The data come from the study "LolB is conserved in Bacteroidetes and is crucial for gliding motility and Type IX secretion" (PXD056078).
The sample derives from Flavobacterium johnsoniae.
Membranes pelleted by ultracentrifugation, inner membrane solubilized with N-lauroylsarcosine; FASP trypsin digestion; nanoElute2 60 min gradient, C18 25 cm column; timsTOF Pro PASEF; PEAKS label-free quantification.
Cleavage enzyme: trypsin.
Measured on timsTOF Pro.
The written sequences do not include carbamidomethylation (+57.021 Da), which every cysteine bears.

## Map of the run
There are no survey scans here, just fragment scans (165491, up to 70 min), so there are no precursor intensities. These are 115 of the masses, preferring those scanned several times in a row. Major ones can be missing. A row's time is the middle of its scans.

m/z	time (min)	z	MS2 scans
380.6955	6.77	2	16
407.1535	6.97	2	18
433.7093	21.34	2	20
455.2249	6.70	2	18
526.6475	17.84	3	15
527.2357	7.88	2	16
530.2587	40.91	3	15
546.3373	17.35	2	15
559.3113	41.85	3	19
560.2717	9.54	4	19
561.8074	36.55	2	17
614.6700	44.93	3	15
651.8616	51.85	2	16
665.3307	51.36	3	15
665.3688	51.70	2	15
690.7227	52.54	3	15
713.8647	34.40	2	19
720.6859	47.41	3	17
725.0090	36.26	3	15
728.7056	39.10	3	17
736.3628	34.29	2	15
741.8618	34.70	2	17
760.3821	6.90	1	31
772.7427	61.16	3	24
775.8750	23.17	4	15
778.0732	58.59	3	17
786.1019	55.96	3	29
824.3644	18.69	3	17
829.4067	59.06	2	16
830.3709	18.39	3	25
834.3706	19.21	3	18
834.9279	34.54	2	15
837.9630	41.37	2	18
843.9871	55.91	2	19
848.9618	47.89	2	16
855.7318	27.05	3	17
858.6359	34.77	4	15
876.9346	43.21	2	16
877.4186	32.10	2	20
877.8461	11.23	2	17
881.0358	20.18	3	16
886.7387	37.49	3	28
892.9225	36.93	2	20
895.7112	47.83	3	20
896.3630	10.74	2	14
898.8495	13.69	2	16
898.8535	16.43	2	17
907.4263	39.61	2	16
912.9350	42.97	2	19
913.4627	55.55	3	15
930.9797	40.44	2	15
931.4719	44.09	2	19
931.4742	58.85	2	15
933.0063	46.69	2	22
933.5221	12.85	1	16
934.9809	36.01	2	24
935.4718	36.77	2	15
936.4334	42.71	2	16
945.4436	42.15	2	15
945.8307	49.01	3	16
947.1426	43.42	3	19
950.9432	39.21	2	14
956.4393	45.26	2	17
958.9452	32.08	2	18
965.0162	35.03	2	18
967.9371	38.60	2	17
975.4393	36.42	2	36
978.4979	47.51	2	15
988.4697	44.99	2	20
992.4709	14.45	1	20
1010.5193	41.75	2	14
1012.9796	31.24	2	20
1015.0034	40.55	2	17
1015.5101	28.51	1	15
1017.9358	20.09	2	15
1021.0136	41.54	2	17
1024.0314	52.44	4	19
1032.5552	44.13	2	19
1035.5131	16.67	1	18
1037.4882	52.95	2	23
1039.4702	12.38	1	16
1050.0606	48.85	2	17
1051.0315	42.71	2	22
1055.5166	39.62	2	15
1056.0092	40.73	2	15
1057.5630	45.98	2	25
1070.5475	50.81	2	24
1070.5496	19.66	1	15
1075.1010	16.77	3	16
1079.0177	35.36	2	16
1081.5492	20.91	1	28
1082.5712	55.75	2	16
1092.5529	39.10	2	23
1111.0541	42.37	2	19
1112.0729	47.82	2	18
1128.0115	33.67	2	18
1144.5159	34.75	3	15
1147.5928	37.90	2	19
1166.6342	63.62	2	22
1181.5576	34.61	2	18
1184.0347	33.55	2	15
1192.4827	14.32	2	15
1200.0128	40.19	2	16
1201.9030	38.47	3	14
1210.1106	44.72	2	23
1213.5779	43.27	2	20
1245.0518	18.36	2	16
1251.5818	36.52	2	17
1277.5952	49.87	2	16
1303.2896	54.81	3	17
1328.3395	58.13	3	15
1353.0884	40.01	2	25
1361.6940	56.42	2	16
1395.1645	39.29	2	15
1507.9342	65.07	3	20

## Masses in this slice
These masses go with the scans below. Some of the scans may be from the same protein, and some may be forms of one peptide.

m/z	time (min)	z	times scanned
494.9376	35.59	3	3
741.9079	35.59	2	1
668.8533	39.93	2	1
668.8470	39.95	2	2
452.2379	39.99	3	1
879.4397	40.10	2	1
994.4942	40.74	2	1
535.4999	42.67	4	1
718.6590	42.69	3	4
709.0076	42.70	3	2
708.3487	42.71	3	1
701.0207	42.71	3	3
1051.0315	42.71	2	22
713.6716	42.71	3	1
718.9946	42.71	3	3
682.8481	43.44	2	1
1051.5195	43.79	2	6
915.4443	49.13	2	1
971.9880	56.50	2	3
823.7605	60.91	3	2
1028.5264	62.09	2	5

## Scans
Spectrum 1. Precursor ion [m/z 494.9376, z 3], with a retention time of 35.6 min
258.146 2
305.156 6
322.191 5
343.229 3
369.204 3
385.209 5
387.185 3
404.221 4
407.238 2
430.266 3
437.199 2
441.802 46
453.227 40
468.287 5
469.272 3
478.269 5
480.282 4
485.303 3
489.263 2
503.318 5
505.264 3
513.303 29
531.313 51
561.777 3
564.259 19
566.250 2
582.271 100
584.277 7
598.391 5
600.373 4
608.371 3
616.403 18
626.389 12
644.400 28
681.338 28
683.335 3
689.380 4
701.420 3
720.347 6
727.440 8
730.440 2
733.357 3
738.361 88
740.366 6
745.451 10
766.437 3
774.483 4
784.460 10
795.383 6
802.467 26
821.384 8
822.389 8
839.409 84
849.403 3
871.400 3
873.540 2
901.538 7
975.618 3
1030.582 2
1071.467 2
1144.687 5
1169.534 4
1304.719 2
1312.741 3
Fragment annotation: 322.191 y2 +FR | 453.227 y3 +M | 582.271 y4 +E | 681.338 y5 +V | 738.361 y6 +G | 839.409 y7 +T | 343.229 b3 +KLT | 430.266 b4 +S | 531.313 b5 +T | 644.400 b6 +I | 745.451 b7 +T | 802.467 b8 +G | 901.538 b9 +V | 1030.582 b10 +E | 305.156 y2-17 | 564.259 y4-18 | 720.347 y6-18 | 822.389 y7-17 | 561.777 y10-18(2+) | 513.303 b5-18 | 626.389 b6-18 | 727.440 b7-18 | 784.460 b8-18 | 503.318 a5 | 616.403 a6 | 873.540 a9 | 489.263 p-17(3+) | 258.146 int. TGV | 387.185 int. TGVE
Sequence: KLTSTITGVEMFR
Conf.: 0.99
Other possibilities: nothing close
From: Elongation factor Tu (tuf, A5FIJ9)

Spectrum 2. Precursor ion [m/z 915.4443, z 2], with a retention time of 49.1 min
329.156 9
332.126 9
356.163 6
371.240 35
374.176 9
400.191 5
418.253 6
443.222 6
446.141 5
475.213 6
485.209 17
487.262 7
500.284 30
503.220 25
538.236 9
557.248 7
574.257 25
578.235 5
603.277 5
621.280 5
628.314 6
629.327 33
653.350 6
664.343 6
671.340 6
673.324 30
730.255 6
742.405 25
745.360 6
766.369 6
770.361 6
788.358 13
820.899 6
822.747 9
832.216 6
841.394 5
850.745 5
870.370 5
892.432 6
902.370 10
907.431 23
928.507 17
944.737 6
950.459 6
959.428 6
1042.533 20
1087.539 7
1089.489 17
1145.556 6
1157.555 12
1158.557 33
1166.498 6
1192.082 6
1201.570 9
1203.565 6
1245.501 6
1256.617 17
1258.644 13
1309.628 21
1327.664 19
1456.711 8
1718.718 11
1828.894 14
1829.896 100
Fragment annotation: 371.240 y3 +PVR | 500.284 y4 +E | 629.327 y5 +E | 742.405 y6 +I | 928.507 y7 +W | 1042.533 y8 +N | 1157.555 y9 +D | 1256.617 y10 +V | 1327.664 y11 +A | 664.343 y11(2+) | 1456.711 y12 +E | 374.176 b3 +ELM | 503.220 b4 +E | 574.257 b5 +A | 673.324 b6 +V | 788.358 b7 +D | 1201.570 b10 +NWI | 356.163 b3-18 | 485.209 b4-18 | 332.126 int. MEA
Sequence: ELMEAVDNWIEEPVR
Conf.: 0.99
Other possibilities: nothing close
From: Elongation factor Tu (tuf, A5FIJ9)

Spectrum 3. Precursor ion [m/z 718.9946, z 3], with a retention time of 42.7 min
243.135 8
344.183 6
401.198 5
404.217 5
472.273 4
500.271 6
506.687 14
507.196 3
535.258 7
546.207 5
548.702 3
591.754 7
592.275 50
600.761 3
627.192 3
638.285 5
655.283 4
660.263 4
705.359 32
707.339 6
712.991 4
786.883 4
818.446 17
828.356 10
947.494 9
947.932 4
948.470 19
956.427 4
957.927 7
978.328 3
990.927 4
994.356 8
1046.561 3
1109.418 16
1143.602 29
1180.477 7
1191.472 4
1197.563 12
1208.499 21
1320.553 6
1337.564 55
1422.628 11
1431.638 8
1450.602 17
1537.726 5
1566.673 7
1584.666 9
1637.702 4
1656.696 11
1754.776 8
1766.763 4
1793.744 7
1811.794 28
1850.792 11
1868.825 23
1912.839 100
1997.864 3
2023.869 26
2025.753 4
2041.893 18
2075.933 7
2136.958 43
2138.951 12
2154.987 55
Fragment annotation: nothing assigned
Sequence: not identified

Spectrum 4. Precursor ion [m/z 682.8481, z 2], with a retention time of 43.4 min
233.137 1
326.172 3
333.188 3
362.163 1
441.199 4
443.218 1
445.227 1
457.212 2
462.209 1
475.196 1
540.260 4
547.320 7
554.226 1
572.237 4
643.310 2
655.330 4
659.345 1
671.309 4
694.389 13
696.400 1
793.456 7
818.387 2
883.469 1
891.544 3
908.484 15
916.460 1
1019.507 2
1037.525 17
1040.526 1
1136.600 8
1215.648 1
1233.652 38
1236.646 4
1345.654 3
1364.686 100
Fragment annotation: 333.188 y3 +TGR | 547.320 y5 +TI | 694.389 y6 +F | 793.456 y7 +V | 908.484 y8 +D | 1037.525 y9 +E | 1136.600 y10 +V | 1233.652 y11 +P | 457.212 b4 | 572.237 b5 +D | 671.309 b6 +V | 1019.507 y9-18 | 1215.648 y11-18 | 554.226 b5-18 | 643.310 a6 | 1364.686 p | 326.172 int. PVE | 441.199 int. PVED
Sequence: MPVEDVFTITGR
Conf.: 0.99
Other possibilities: nothing close
From: Elongation factor Tu (tuf, A5FIJ9)

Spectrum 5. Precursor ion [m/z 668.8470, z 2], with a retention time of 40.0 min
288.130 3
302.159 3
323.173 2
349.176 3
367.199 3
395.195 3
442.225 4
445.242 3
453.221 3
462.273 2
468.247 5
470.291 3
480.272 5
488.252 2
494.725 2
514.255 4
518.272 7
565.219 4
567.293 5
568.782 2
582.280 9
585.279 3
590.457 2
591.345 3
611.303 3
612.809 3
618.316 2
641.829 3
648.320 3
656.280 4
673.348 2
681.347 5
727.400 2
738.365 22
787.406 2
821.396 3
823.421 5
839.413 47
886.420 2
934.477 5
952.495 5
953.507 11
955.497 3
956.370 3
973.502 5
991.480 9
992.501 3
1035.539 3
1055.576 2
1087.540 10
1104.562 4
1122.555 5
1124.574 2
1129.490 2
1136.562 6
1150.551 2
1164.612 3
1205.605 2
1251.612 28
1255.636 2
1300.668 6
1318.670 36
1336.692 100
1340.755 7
Relative to scan 1, this peptide measures about 146.11 Da lighter. The peaks in common include that scan's y3, y4, y5, y6 and y7.
Fragment annotation: 453.221 y3 +MFR | 582.280 y4 +E | 681.347 y5 +V | 738.365 y6 +G | 839.413 y7 +T | 952.495 y8 +I | 1035.539 y9 +T[Dehydrated] | 518.272 y9(2+) | 1122.555 y10 +S | 821.396 y7-18 | 934.477 y8-18 | 468.247 y8-17(2+) | 1104.562 y10-18 | 1205.605 y11-18 | 367.199 b4-18
Sequence: LTST[Dehydrated]ITGVEMFR
Conf.: 0.85
Other possibilities: nothing close
From: Elongation factor Tu (tuf, A5FIJ9)

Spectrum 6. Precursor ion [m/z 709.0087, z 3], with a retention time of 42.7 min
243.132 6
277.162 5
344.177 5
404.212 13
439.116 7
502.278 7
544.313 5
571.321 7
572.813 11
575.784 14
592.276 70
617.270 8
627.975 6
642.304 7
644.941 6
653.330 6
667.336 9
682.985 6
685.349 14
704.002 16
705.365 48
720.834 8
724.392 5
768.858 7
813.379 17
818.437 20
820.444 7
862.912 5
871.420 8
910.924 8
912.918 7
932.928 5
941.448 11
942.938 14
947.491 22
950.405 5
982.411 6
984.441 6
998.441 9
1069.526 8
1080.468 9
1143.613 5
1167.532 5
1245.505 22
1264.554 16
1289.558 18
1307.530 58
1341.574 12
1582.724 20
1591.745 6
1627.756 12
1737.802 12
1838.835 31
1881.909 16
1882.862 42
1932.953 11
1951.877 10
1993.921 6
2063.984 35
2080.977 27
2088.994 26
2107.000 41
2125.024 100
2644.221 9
Fragment annotation: 404.212 y4 | 592.276 y6 +GM | 705.365 y7 +I | 818.437 y8 +I | 947.491 y9 +E | 1143.613 y11 +PV | 720.834 y14(2+) +TGD[Cation:Al] | 813.379 y16(2+) +AN | 862.912 y17(2+) +V | 1882.862 y19 +TG | 243.132 b2 +IE | 344.177 b3 +T | 685.349 b7 | 982.411 b10 +TGD[Cation:Al] | 768.858 y15-18(2+) | 932.928 y19-18(2+) | 1993.921 y20-18 | 667.336 b7-18 | 1289.558 b13-18
Sequence: IETGVANTGDPVEIIGMGAEK with an aluminium ion in place of three protons (+23.958 Da) (unlocalised)
Conf.: 0.90
Other possibilities: nothing close
From: Elongation factor Tu (tuf, A5FIJ9)

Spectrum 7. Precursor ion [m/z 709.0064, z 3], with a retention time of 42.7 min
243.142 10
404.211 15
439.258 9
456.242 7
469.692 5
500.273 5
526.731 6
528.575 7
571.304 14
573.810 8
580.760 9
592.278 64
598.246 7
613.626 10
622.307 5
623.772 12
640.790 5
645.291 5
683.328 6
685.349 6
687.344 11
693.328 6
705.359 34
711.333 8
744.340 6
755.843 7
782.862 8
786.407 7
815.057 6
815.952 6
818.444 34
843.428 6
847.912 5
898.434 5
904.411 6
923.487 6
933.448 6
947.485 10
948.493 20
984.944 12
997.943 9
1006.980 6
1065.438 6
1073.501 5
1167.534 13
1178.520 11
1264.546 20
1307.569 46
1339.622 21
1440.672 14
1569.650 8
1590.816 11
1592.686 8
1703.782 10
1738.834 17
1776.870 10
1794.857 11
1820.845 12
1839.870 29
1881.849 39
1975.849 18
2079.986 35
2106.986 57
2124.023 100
The same precursor as scan 6 and at about the same time. Shared peaks include scan 6's b7, y4, y6, y7, y8 and y9.
Fragment annotation: 404.211 y4 | 592.278 y6 +GM | 705.359 y7 +I | 818.444 y8 +I | 947.485 y9 +E | 1339.622 y13 | 1440.672 y14 +T | 500.273 b5 | 571.304 b6 +A | 685.349 b7 +N | 786.407 b8 +T | 843.428 b9 +G | 1178.520 b12 +D[Cation:Al]PV | 1307.569 b13 +E | 687.344 y7-18 | 933.448 y19-17(2+) | 997.943 y20-17(2+) | 1703.782 b17-18 | 439.258 int. PVEI
Sequence: IETGVANTGDPVEIIGMGAEK + an aluminium ion in place of three protons (+23.958 Da) (site open)
Conf.: 0.90
Other possibilities: nothing close
From: Elongation factor Tu (tuf, A5FIJ9)

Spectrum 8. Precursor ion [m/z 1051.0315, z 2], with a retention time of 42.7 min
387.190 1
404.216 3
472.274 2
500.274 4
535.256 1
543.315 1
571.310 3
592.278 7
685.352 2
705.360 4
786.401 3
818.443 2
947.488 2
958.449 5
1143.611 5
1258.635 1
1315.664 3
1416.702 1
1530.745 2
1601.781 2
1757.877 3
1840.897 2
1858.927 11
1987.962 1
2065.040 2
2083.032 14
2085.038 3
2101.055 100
Against scan 7, the neutral mass is about 23.95 Da lighter. Shared peaks include scan 7's b6, b7, b8, y4, y6, y7, y8 and y9. Moved by the same mass: that scan's y13 to 1315.664, y14 to 1416.702.
Fragment annotation: 404.216 y4 | 535.256 y5 +M | 592.278 y6 +G | 705.360 y7 +I | 818.443 y8 +I | 947.488 y9 +E | 1143.611 y11 +PV | 1258.635 y12 +D | 1315.664 y13 +G | 1416.702 y14 +T | 1530.745 y15 +N | 1601.781 y16 +A | 1757.877 y18 +GV | 1858.927 y19 +T | 1987.962 y20 +E | 500.274 b5 | 571.310 b6 +A | 685.352 b7 +N | 786.401 b8 +T | 958.449 b10 +GD | 387.190 y4-17 | 1840.897 y19-18 | 472.274 a5 | 543.315 a6 | 2101.055 p
Sequence: IETGVANTGDPVEIIGMGAEK
Conf.: 0.99
Other possibilities: nothing close
From: Elongation factor Tu (tuf, A5FIJ9)

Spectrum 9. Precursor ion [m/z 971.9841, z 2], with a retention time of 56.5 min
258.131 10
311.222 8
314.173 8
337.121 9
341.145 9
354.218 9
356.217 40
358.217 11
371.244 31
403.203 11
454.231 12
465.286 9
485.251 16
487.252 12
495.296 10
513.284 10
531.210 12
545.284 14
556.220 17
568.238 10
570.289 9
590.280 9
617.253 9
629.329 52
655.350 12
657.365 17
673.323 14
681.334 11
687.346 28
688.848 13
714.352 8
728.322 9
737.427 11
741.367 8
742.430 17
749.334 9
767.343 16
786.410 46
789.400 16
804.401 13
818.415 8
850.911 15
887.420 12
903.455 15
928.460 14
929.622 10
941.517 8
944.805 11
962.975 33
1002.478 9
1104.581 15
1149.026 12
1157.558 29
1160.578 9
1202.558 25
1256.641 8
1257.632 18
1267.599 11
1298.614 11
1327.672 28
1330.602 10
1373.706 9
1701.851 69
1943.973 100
Against scan 2, the neutral mass is about 113.08 Da heavier. Recurring here: that scan's y3, y5, y9, y10 and y11. Moved by the same mass: that scan's b3 to 487.252 (b4 here), b5 to 687.346 (b6 here), b6 to 786.410 (b7 here).
Fragment annotation: 371.244 y3 +PVR | 629.329 y5 +EE | 1157.558 y9 | 1256.641 y10 +V | 1327.672 y11 +A | 850.911 y14(2+) +LME | 356.217 b3 +IEL | 487.252 b4 +M | 687.346 b6 +EA | 786.410 b7 +V | 354.218 y3-17 | 570.289 y9-18(2+) | 962.975 p-18(2+)
Sequence: IELMEAVDNWIEEPVR
Conf.: 0.99
Other possibilities: nothing close
From: Elongation factor Tu (tuf, A5FIJ9)

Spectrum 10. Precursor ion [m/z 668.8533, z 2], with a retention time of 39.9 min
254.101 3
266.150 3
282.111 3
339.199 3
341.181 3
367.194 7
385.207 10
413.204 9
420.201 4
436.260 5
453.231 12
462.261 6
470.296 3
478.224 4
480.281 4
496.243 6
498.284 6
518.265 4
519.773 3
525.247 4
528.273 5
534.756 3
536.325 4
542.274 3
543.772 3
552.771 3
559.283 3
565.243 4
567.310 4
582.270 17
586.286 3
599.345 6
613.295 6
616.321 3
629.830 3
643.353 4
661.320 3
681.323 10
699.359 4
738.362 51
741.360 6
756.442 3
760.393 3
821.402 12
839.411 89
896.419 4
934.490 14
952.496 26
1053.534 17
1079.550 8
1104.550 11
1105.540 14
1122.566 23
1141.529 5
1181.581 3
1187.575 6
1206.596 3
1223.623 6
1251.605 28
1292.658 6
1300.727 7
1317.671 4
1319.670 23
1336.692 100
Same precursor as scan 5 and at about the same time. A modification may sit on another residue here, which would move the fragments between the two sites. The peaks in common include scan 5's y3, y4, y6, y7, y8 and y10.
Fragment annotation: 453.231 y3 +MFR | 582.270 y4 +E | 738.362 y6 +GV | 839.411 y7 +T | 420.201 y7(2+) | 952.496 y8 +I | 1053.534 y9 +T | 1122.566 y10 +S[Dehydrated] | 1223.623 y11 +T | 385.207 b4 | 498.284 b5 +I | 599.345 b6 +T | 565.243 y4-17 | 821.402 y7-18 | 934.490 y8-18 | 518.265 y9-18(2+) | 1104.550 y10-18 | 1105.540 y10-17 | 552.771 y10-18(2+) | 1206.596 y11-17 | 266.150 b3-18 | 367.194 b4-18 | 480.281 b5-18 | 470.296 a5 | 1336.692 p
Sequence: LTS[Dehydrated]TITGVEMFR
Conf.: 0.90
Other possibilities: nothing close
From: Elongation factor Tu (tuf, A5FIJ9)

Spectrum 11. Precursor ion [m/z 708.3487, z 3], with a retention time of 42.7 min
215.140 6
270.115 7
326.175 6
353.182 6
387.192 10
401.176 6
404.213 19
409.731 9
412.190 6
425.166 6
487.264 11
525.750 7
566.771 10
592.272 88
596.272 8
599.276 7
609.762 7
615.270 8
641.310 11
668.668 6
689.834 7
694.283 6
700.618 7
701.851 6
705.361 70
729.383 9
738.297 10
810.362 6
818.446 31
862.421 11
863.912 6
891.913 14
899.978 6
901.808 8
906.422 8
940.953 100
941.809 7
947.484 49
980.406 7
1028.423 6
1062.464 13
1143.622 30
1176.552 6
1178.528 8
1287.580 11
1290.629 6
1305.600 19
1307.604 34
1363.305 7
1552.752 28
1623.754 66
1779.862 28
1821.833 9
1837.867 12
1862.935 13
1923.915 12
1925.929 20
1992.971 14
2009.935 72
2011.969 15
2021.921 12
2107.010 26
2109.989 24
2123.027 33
Relative to scan 8, the neutral mass is about 21.98 Da heavier. Shared peaks include scan 8's y4, y6, y7, y8, y9 and y11. Moved by the same mass: scan 8's y15 to 1552.752, y16 to 1623.754, y18 to 1779.862, y20 to 2009.935.
Fragment annotation: 404.213 y4 | 592.272 y6 +GM | 705.361 y7 +I | 353.182 y7(2+) | 818.446 y8 +I | 409.731 y8(2+) | 947.484 y9 +E | 1143.622 y11 +PV | 1552.752 y15 | 1623.754 y16 +A | 1779.862 y18 +GV | 940.953 y19(2+) +T | 2009.935 y20 +E | 1176.552 b12 | 1305.600 b13 +E | 387.192 y4-17 | 326.175 b3-18 | 1287.580 b13-18 | 215.140 a2 | 2123.027 p
Sequence: IETGVANTGDPVEIIGMGAEK + a sodium ion in place of a proton (+21.982 Da) (site open)
Conf.: 0.90
Other possibilities: nothing close
From: Elongation factor Tu (tuf, A5FIJ9)

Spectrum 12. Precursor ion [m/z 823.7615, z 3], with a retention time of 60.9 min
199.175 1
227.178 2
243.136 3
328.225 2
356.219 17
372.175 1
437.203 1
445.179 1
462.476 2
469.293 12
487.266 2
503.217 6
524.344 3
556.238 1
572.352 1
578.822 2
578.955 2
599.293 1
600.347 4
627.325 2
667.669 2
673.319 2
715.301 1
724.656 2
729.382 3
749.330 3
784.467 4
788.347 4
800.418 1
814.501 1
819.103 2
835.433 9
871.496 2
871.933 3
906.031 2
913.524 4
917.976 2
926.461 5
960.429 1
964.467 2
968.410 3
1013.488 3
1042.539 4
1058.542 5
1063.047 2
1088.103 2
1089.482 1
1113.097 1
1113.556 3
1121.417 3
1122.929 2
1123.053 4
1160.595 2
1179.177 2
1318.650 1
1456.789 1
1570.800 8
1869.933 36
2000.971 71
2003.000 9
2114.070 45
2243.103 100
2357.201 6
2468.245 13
Fragment annotation: 784.467 y7 | 913.524 y8 +E | 1042.539 y9 +E | 1570.800 y13 | 835.433 y14(2+) +V | 1869.933 y16 +EA | 2000.971 y17 +M | 2114.070 y18 +L | 2243.103 y19 +E | 227.178 b2 +II | 356.219 b3 +E | 469.293 b4 +L | 600.347 b5 +M | 729.382 b6 +E | 800.418 b7 +A | 926.461 y16-18(2+) | 1113.556 y19-17(2+) | 328.225 a3 | 572.352 a5 | 243.136 int. IE | 372.175 int. IEE | 503.217 int. ELME
Sequence: IIELMEAVDNWIEEPVRDVAK
Conf.: 0.99
Other possibilities: nothing close
From: Elongation factor Tu (tuf, A5FIJ9)

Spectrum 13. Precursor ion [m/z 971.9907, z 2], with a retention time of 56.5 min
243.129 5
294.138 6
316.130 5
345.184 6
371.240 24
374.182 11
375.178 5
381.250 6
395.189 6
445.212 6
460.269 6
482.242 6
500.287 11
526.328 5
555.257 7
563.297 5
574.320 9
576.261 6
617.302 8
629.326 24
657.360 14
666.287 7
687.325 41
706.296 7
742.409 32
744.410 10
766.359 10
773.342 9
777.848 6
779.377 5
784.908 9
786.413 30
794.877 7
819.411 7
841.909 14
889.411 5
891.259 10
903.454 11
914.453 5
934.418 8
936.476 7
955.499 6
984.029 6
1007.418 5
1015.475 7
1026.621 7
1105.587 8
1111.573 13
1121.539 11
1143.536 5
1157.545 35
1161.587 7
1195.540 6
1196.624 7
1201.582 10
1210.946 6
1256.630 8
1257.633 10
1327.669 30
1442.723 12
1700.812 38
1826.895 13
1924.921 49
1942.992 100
The same precursor as scan 9 and at about the same time. Recurring here: scan 9's b7, y3, y5, y9, y10 and y11.
Fragment annotation: 371.240 y3 +PVR | 500.287 y4 +E | 629.326 y5 +E | 742.409 y6 +I | 1157.545 y9 +DNW | 1256.630 y10 +V | 1327.669 y11 +A | 1700.812 y14 +LME | 687.325 b6 | 786.413 b7 +V | 1015.475 b9 +DN | 841.909 y14-18(2+) | 445.212 int. LMEA | 1257.633 y10 13C
Sequence: IELMEAVDNWIEEPVR
Conf.: 0.99
Other possibilities: nothing close
From: Elongation factor Tu (tuf, A5FIJ9)

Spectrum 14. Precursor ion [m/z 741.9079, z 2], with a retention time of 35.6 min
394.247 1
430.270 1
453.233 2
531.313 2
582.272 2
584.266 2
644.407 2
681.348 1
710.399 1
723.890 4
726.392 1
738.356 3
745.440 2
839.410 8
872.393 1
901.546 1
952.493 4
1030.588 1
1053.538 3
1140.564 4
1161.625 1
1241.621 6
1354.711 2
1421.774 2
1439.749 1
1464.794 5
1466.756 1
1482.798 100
Same neutral mass as scan 1, in a different charge state and at about the same time. The peaks in common include that scan's b7, b9, b10, y3, y4, y5, y6 and y7.
Fragment annotation: 453.233 y3 +MFR | 582.272 y4 +E | 681.348 y5 +V | 738.356 y6 +G | 839.410 y7 +T | 952.493 y8 +I | 1053.538 y9 +T | 1140.564 y10 +S | 1241.621 y11 +T | 1354.711 y12 +L | 430.270 b4 | 531.313 b5 +T | 644.407 b6 +I | 745.440 b7 +T | 901.546 b9 +GV | 1030.588 b10 +E | 1161.625 b11 +M | 1482.798 p
Sequence: KLTSTITGVEMFR
Conf.: 0.99
Other possibilities: nothing close
From: Elongation factor Tu (tuf, A5FIJ9)

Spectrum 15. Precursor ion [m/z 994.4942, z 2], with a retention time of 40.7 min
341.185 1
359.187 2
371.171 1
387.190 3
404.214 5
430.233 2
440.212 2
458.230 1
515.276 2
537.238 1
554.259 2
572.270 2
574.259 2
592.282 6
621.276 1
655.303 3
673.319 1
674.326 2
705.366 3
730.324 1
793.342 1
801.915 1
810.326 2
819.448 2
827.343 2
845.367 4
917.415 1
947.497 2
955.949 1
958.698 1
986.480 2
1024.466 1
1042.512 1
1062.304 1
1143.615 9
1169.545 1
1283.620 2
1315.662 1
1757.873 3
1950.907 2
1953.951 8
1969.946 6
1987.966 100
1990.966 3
Relative to scan 8, the neutral mass is about 113.07 Da lighter. Shared peaks include scan 8's y4, y6, y7, y9, y11, y13 and y18. Moved by the same mass: that scan's b5 to 387.190 (b4 here), b6 to 458.230 (b5 here), b7 to 572.270 (b6 here), b8 to 673.319 (b7 here), b10 to 845.367 (b9 here).
Fragment annotation: 404.214 y4 | 592.282 y6 +GM | 705.366 y7 +I | 947.497 y9 +EI | 1143.615 y11 +PV | 1315.662 y13 +GD | 1757.873 y18 | 387.190 b4 | 458.230 b5 +A | 572.270 b6 +N | 673.319 b7 +T | 845.367 b9 +GD | 1283.620 b13 | 515.276 y10-17(2+) | 440.212 b5-18 | 554.259 b6-18 | 655.303 b7-18 | 1024.466 b11-17 | 430.233 a5 | 1987.966 p
Sequence: ETGVANTGDPVEIIGMGAEK
Conf.: 0.99
Other possibilities: nothing close
From: Elongation factor Tu (tuf, A5FIJ9)

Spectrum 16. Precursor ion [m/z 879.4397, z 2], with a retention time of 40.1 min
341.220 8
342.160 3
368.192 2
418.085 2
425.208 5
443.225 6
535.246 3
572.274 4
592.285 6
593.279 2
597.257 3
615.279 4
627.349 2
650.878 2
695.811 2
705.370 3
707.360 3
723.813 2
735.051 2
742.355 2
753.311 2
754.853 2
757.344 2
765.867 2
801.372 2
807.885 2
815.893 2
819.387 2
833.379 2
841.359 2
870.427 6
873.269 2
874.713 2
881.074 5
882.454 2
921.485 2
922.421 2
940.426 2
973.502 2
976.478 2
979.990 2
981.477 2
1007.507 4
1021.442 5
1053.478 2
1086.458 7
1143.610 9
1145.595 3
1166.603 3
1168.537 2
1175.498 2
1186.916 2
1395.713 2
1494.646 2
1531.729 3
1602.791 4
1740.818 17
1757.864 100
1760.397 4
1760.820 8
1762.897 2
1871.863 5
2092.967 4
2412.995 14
Against scan 15, this peptide measures about 230.11 Da lighter. Recurring here: that scan's y6, y7 and y11.
Fragment annotation: 535.246 y5 | 592.285 y6 +G | 705.370 y7 +I | 1143.610 y11 | 765.867 y15(2+) | 443.225 b5 | 615.279 b7 +GD | 940.426 b10 +PVE | 1166.603 b12 +II | 425.208 b5-18 | 597.257 b7-18 | 922.421 b10-18 | 870.427 p-18(2+) | 1757.864 p
Sequence: GVANTGDPVEIIGMGAEK
Conf.: 0.90
Other possibilities: nothing close
From: Elongation factor Tu (tuf, A5FIJ9)

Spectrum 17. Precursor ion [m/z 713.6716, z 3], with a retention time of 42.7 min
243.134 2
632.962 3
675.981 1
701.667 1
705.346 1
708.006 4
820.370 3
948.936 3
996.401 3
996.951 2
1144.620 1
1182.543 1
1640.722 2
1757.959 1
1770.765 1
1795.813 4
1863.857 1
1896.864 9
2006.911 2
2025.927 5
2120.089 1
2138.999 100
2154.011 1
Fragment annotation: 705.346 y7 | 820.370 y16(2+) | 1795.813 y18 +GV | 1896.864 y19 +T | 948.936 y19(2+) | 632.962 y19(3+) | 2025.927 y20 +E | 243.134 b2 +IE | 996.401 b10 | 1863.857 b19 | 708.006 p-17(3+) | 2138.999 p
Sequence: IETGVANTGDPVEIIGMGAEK and a calcium ion in place of two protons (+37.947 Da), position not fixed by the fragments
Conf.: 0.40
Other possibilities: nothing close
From: Elongation factor Tu (tuf, A5FIJ9), if the peptide is right

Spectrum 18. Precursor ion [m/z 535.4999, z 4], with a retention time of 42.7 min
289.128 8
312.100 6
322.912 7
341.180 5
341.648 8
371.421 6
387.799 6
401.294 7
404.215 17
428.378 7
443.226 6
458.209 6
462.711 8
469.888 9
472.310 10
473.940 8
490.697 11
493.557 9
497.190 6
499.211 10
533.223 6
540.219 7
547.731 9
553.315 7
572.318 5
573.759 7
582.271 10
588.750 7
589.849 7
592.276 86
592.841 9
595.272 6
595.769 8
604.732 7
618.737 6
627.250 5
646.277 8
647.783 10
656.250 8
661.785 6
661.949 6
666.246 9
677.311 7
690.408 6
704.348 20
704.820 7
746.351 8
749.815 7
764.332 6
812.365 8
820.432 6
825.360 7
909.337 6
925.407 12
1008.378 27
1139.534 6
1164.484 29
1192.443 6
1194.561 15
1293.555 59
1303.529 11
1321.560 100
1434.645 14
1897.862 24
Fragment annotation: 404.215 y4 | 592.276 y6 +GM | 677.311 y13(2+) | 1321.560 b13 | 1434.645 b14 +I
Sequence: IETGVANTGDPVEIIGMGAEK + a calcium ion in place of two protons (+37.947 Da) (site open)
Conf.: 0.40
Other possibilities: nothing close
From: Elongation factor Tu (tuf, A5FIJ9), if the peptide is right

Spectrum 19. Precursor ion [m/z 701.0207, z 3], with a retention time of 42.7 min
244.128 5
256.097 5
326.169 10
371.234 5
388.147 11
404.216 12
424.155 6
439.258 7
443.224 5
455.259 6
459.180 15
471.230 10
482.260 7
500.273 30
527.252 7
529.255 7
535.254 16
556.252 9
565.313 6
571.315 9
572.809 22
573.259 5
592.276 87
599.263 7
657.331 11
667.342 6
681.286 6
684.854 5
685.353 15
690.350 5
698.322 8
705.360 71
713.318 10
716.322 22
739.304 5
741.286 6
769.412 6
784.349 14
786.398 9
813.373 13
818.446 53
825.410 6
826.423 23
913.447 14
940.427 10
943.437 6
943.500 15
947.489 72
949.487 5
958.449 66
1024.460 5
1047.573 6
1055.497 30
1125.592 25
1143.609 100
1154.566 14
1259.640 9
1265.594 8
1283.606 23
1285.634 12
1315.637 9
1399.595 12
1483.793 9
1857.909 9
The same neutral mass as scan 8, at another charge and at about the same time. Shared peaks include that scan's b10, y4, y5, y6, y7, y8, y9 and y11.
Fragment annotation: 404.216 y4 | 535.254 y5 +M | 592.276 y6 +G | 705.360 y7 +I | 818.446 y8 +I | 947.489 y9 +E | 1143.609 y11 +PV | 500.273 b5 | 571.315 b6 +A | 685.353 b7 +N | 786.398 b8 +T | 958.449 b10 +GD | 1055.497 b11 +P | 1154.566 b12 +V | 1283.606 b13 +E | 1125.592 y11-18 | 326.169 b3-18 | 482.260 b5-18 | 667.342 b7-18 | 825.410 b9-18 | 940.427 b10-18 | 1265.594 b13-18 | 388.147 int. NTGD | 439.258 int. PVEI
Sequence: IETGVANTGDPVEIIGMGAEK
Conf.: 0.99
Other possibilities: nothing close
From: Elongation factor Tu (tuf, A5FIJ9)

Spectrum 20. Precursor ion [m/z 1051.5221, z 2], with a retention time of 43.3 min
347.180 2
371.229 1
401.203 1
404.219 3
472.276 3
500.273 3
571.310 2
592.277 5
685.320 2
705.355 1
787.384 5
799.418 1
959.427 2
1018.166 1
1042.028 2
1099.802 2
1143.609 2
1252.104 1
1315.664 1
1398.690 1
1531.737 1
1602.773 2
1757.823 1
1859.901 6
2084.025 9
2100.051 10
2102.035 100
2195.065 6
Compared with scan 8, this peptide measures about 0.98 Da heavier. The peaks in common include scan 8's b5, b6, y4, y6, y7, y11 and y13. Moved by the same mass: that scan's b8 to 787.384, b10 to 959.427, y15 to 1531.737, y16 to 1602.773, y19 to 1859.901.
Fragment annotation: 404.219 y4 | 592.277 y6 +GM | 705.355 y7 +I | 1143.609 y11 | 1315.664 y13 +GD | 1531.737 y15 +N[Deamidated]T | 1602.773 y16 +A | 1859.901 y19 +TGV | 401.203 b4 | 500.273 b5 +V | 571.310 b6 +A | 787.384 b8 +N[Deamidated]T | 959.427 b10 +GD | 1398.690 y14-18 | 472.276 a5 | 2102.035 p
Sequence: IETGVAN[Deamidated]TGDPVEIIGMGAEK
Conf.: 0.90
Other possibilities: nothing close
From: Elongation factor Tu (tuf, A5FIJ9)

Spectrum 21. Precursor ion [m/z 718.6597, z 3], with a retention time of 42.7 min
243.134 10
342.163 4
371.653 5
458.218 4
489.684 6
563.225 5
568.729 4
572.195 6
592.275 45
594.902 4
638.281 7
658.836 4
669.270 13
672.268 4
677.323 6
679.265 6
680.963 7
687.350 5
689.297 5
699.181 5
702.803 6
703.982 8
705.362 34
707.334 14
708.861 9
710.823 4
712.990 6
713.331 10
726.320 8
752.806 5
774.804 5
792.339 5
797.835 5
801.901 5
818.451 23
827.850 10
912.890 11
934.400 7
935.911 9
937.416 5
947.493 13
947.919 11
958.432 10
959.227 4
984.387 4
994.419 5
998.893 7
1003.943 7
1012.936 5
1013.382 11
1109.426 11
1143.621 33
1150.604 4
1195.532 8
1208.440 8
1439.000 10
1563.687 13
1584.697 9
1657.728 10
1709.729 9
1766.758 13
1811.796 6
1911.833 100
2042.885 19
Fragment annotation: 592.275 y6 | 705.362 y7 +I | 818.451 y8 +I | 947.493 y9 +E | 1143.621 y11 +PV | 792.339 y15(2+) | 827.850 y16(2+) +A | 1911.833 y19 +TGV | 680.963 y20(3+) +E | 243.134 b2 +IE | 687.350 y7-18 | 726.320 y14-18(2+) | 947.919 y19-17(2+) | 712.990 p-17(3+) | 713.331 p-17(3+) 13C
Sequence: IETGVANTGDPVEIIGMGAEK plus an iron(III) ion in place of three protons (+52.911 Da), site not determined
Conf.: 0.40
Other possibilities: nothing close
From: Elongation factor Tu (tuf, A5FIJ9), if the peptide is right

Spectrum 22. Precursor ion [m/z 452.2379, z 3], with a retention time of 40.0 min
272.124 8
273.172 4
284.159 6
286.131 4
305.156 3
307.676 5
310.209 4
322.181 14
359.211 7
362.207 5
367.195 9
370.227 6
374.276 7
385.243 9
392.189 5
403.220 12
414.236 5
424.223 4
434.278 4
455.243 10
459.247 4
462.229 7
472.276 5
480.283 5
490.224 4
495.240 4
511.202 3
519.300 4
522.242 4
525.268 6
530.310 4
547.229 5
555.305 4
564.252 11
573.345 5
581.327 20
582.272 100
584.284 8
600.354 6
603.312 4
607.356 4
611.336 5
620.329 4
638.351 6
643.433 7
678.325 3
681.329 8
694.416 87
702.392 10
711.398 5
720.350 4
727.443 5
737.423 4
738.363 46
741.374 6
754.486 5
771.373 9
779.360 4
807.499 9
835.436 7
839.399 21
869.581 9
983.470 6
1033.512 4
Compared with scan 10, the neutral mass is about 18.00 Da heavier. Shared peaks include that scan's y4, y6 and y7.
Fragment annotation: 322.181 y2 +FR | 582.272 y4 +EM | 681.329 y5 +V | 738.363 y6 +G | 839.399 y7 +T | 403.220 b4 | 1033.512 b10 | 305.156 y2-17 | 564.252 y4-18 | 720.350 y6-18 | 284.159 b3-18
Sequence: LTSTITGVEMFR
Conf.: 0.99
Other possibilities: nothing close
From: Elongation factor Tu (tuf, A5FIJ9)

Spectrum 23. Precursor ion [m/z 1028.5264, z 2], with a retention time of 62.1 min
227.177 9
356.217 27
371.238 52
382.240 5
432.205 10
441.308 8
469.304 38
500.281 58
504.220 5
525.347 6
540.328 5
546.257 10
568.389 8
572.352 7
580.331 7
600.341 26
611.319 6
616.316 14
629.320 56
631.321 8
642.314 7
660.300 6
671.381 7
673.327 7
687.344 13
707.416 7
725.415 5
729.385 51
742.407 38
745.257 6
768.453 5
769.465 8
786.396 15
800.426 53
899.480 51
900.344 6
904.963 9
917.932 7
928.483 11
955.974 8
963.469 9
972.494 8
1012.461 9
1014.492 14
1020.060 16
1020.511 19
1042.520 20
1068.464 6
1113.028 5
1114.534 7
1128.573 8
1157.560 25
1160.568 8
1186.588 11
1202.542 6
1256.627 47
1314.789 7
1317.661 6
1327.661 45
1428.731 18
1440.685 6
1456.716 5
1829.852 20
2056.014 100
Relative to scan 13, this peptide measures about 113.07 Da heavier. Recurring here: that scan's y3, y4, y5, y6, y9, y10 and y11. Shifted by that mass: that scan's b7 to 899.480 (b8 here).
Fragment annotation: 371.238 y3 +PVR | 500.281 y4 +E | 629.320 y5 +E | 742.407 y6 +I | 928.483 y7 +W | 1042.520 y8 +N | 1157.560 y9 +D | 1256.627 y10 +V | 1327.661 y11 +A | 1456.716 y12 +E | 1829.852 y15 +ELM | 227.177 b2 +II | 356.217 b3 +E | 469.304 b4 +L | 600.341 b5 +M | 729.385 b6 +E | 800.426 b7 +A | 899.480 b8 +V | 1128.573 b10 +DN | 611.319 y5-18 | 963.469 y16-17(2+) | 441.308 a4
Sequence: IIELMEAVDNWIEEPVR
Conf.: 0.99
Other possibilities: nothing close
From: Elongation factor Tu (tuf, A5FIJ9)

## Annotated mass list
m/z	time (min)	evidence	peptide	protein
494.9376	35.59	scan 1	KLTSTITGVEMFR	tuf
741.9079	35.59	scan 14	KLTSTITGVEMFR	tuf
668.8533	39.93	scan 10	LTS[Dehydrated]TITGVEMFR	tuf
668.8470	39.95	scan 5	LTST[Dehydrated]ITGVEMFR	tuf
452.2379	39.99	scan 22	LTSTITGVEMFR	tuf
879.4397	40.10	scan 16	GVANTGDPVEIIGMGAEK	tuf
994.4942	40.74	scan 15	ETGVANTGDPVEIIGMGAEK	tuf
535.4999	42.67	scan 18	IETGVANTGDPVEIIGMGAEK + a calcium ion in place of two protons (+37.947 Da) (site open) (only a guess)	tuf, if the peptide is right
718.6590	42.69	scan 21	IETGVANTGDPVEIIGMGAEK plus an iron(III) ion in place of three protons (+52.911 Da), site not determined (only a guess)	tuf, if the peptide is right
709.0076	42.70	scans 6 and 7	IETGVANTGDPVEIIGMGAEK with an aluminium ion in place of three protons (+23.958 Da); the site is not settled	tuf
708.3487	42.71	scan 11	IETGVANTGDPVEIIGMGAEK and a sodium ion in place of a proton (+21.982 Da), position not fixed by the fragments	tuf
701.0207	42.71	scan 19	IETGVANTGDPVEIIGMGAEK	tuf
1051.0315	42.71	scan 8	IETGVANTGDPVEIIGMGAEK	tuf
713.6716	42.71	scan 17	IETGVANTGDPVEIIGMGAEK with a calcium ion in place of two protons (+37.947 Da); the site is not settled (only a guess)	tuf, if the peptide is right
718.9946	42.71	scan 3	unlabelled	-
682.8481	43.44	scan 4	MPVEDVFTITGR	tuf
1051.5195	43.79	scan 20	IETGVAN[Deamidated]TGDPVEIIGMGAEK	tuf
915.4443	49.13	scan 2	ELMEAVDNWIEEPVR	tuf
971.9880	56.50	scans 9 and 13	IELMEAVDNWIEEPVR	tuf
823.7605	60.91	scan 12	IIELMEAVDNWIEEPVRDVAK	tuf
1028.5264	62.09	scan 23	IIELMEAVDNWIEEPVR	tuf

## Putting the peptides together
- Scans 1, 2, 4, 5, 6, 7, 8, 9, 10, 11, 12, 13, 14, 15, 16, 19, 20, 22 and 23: 10 peptides of Elongation factor Tu (tuf, A5FIJ9). These scans cover residues 189-209, 213-224 and 232-264 of its 395 residues. Scans 17, 18 and 21 may belong here too.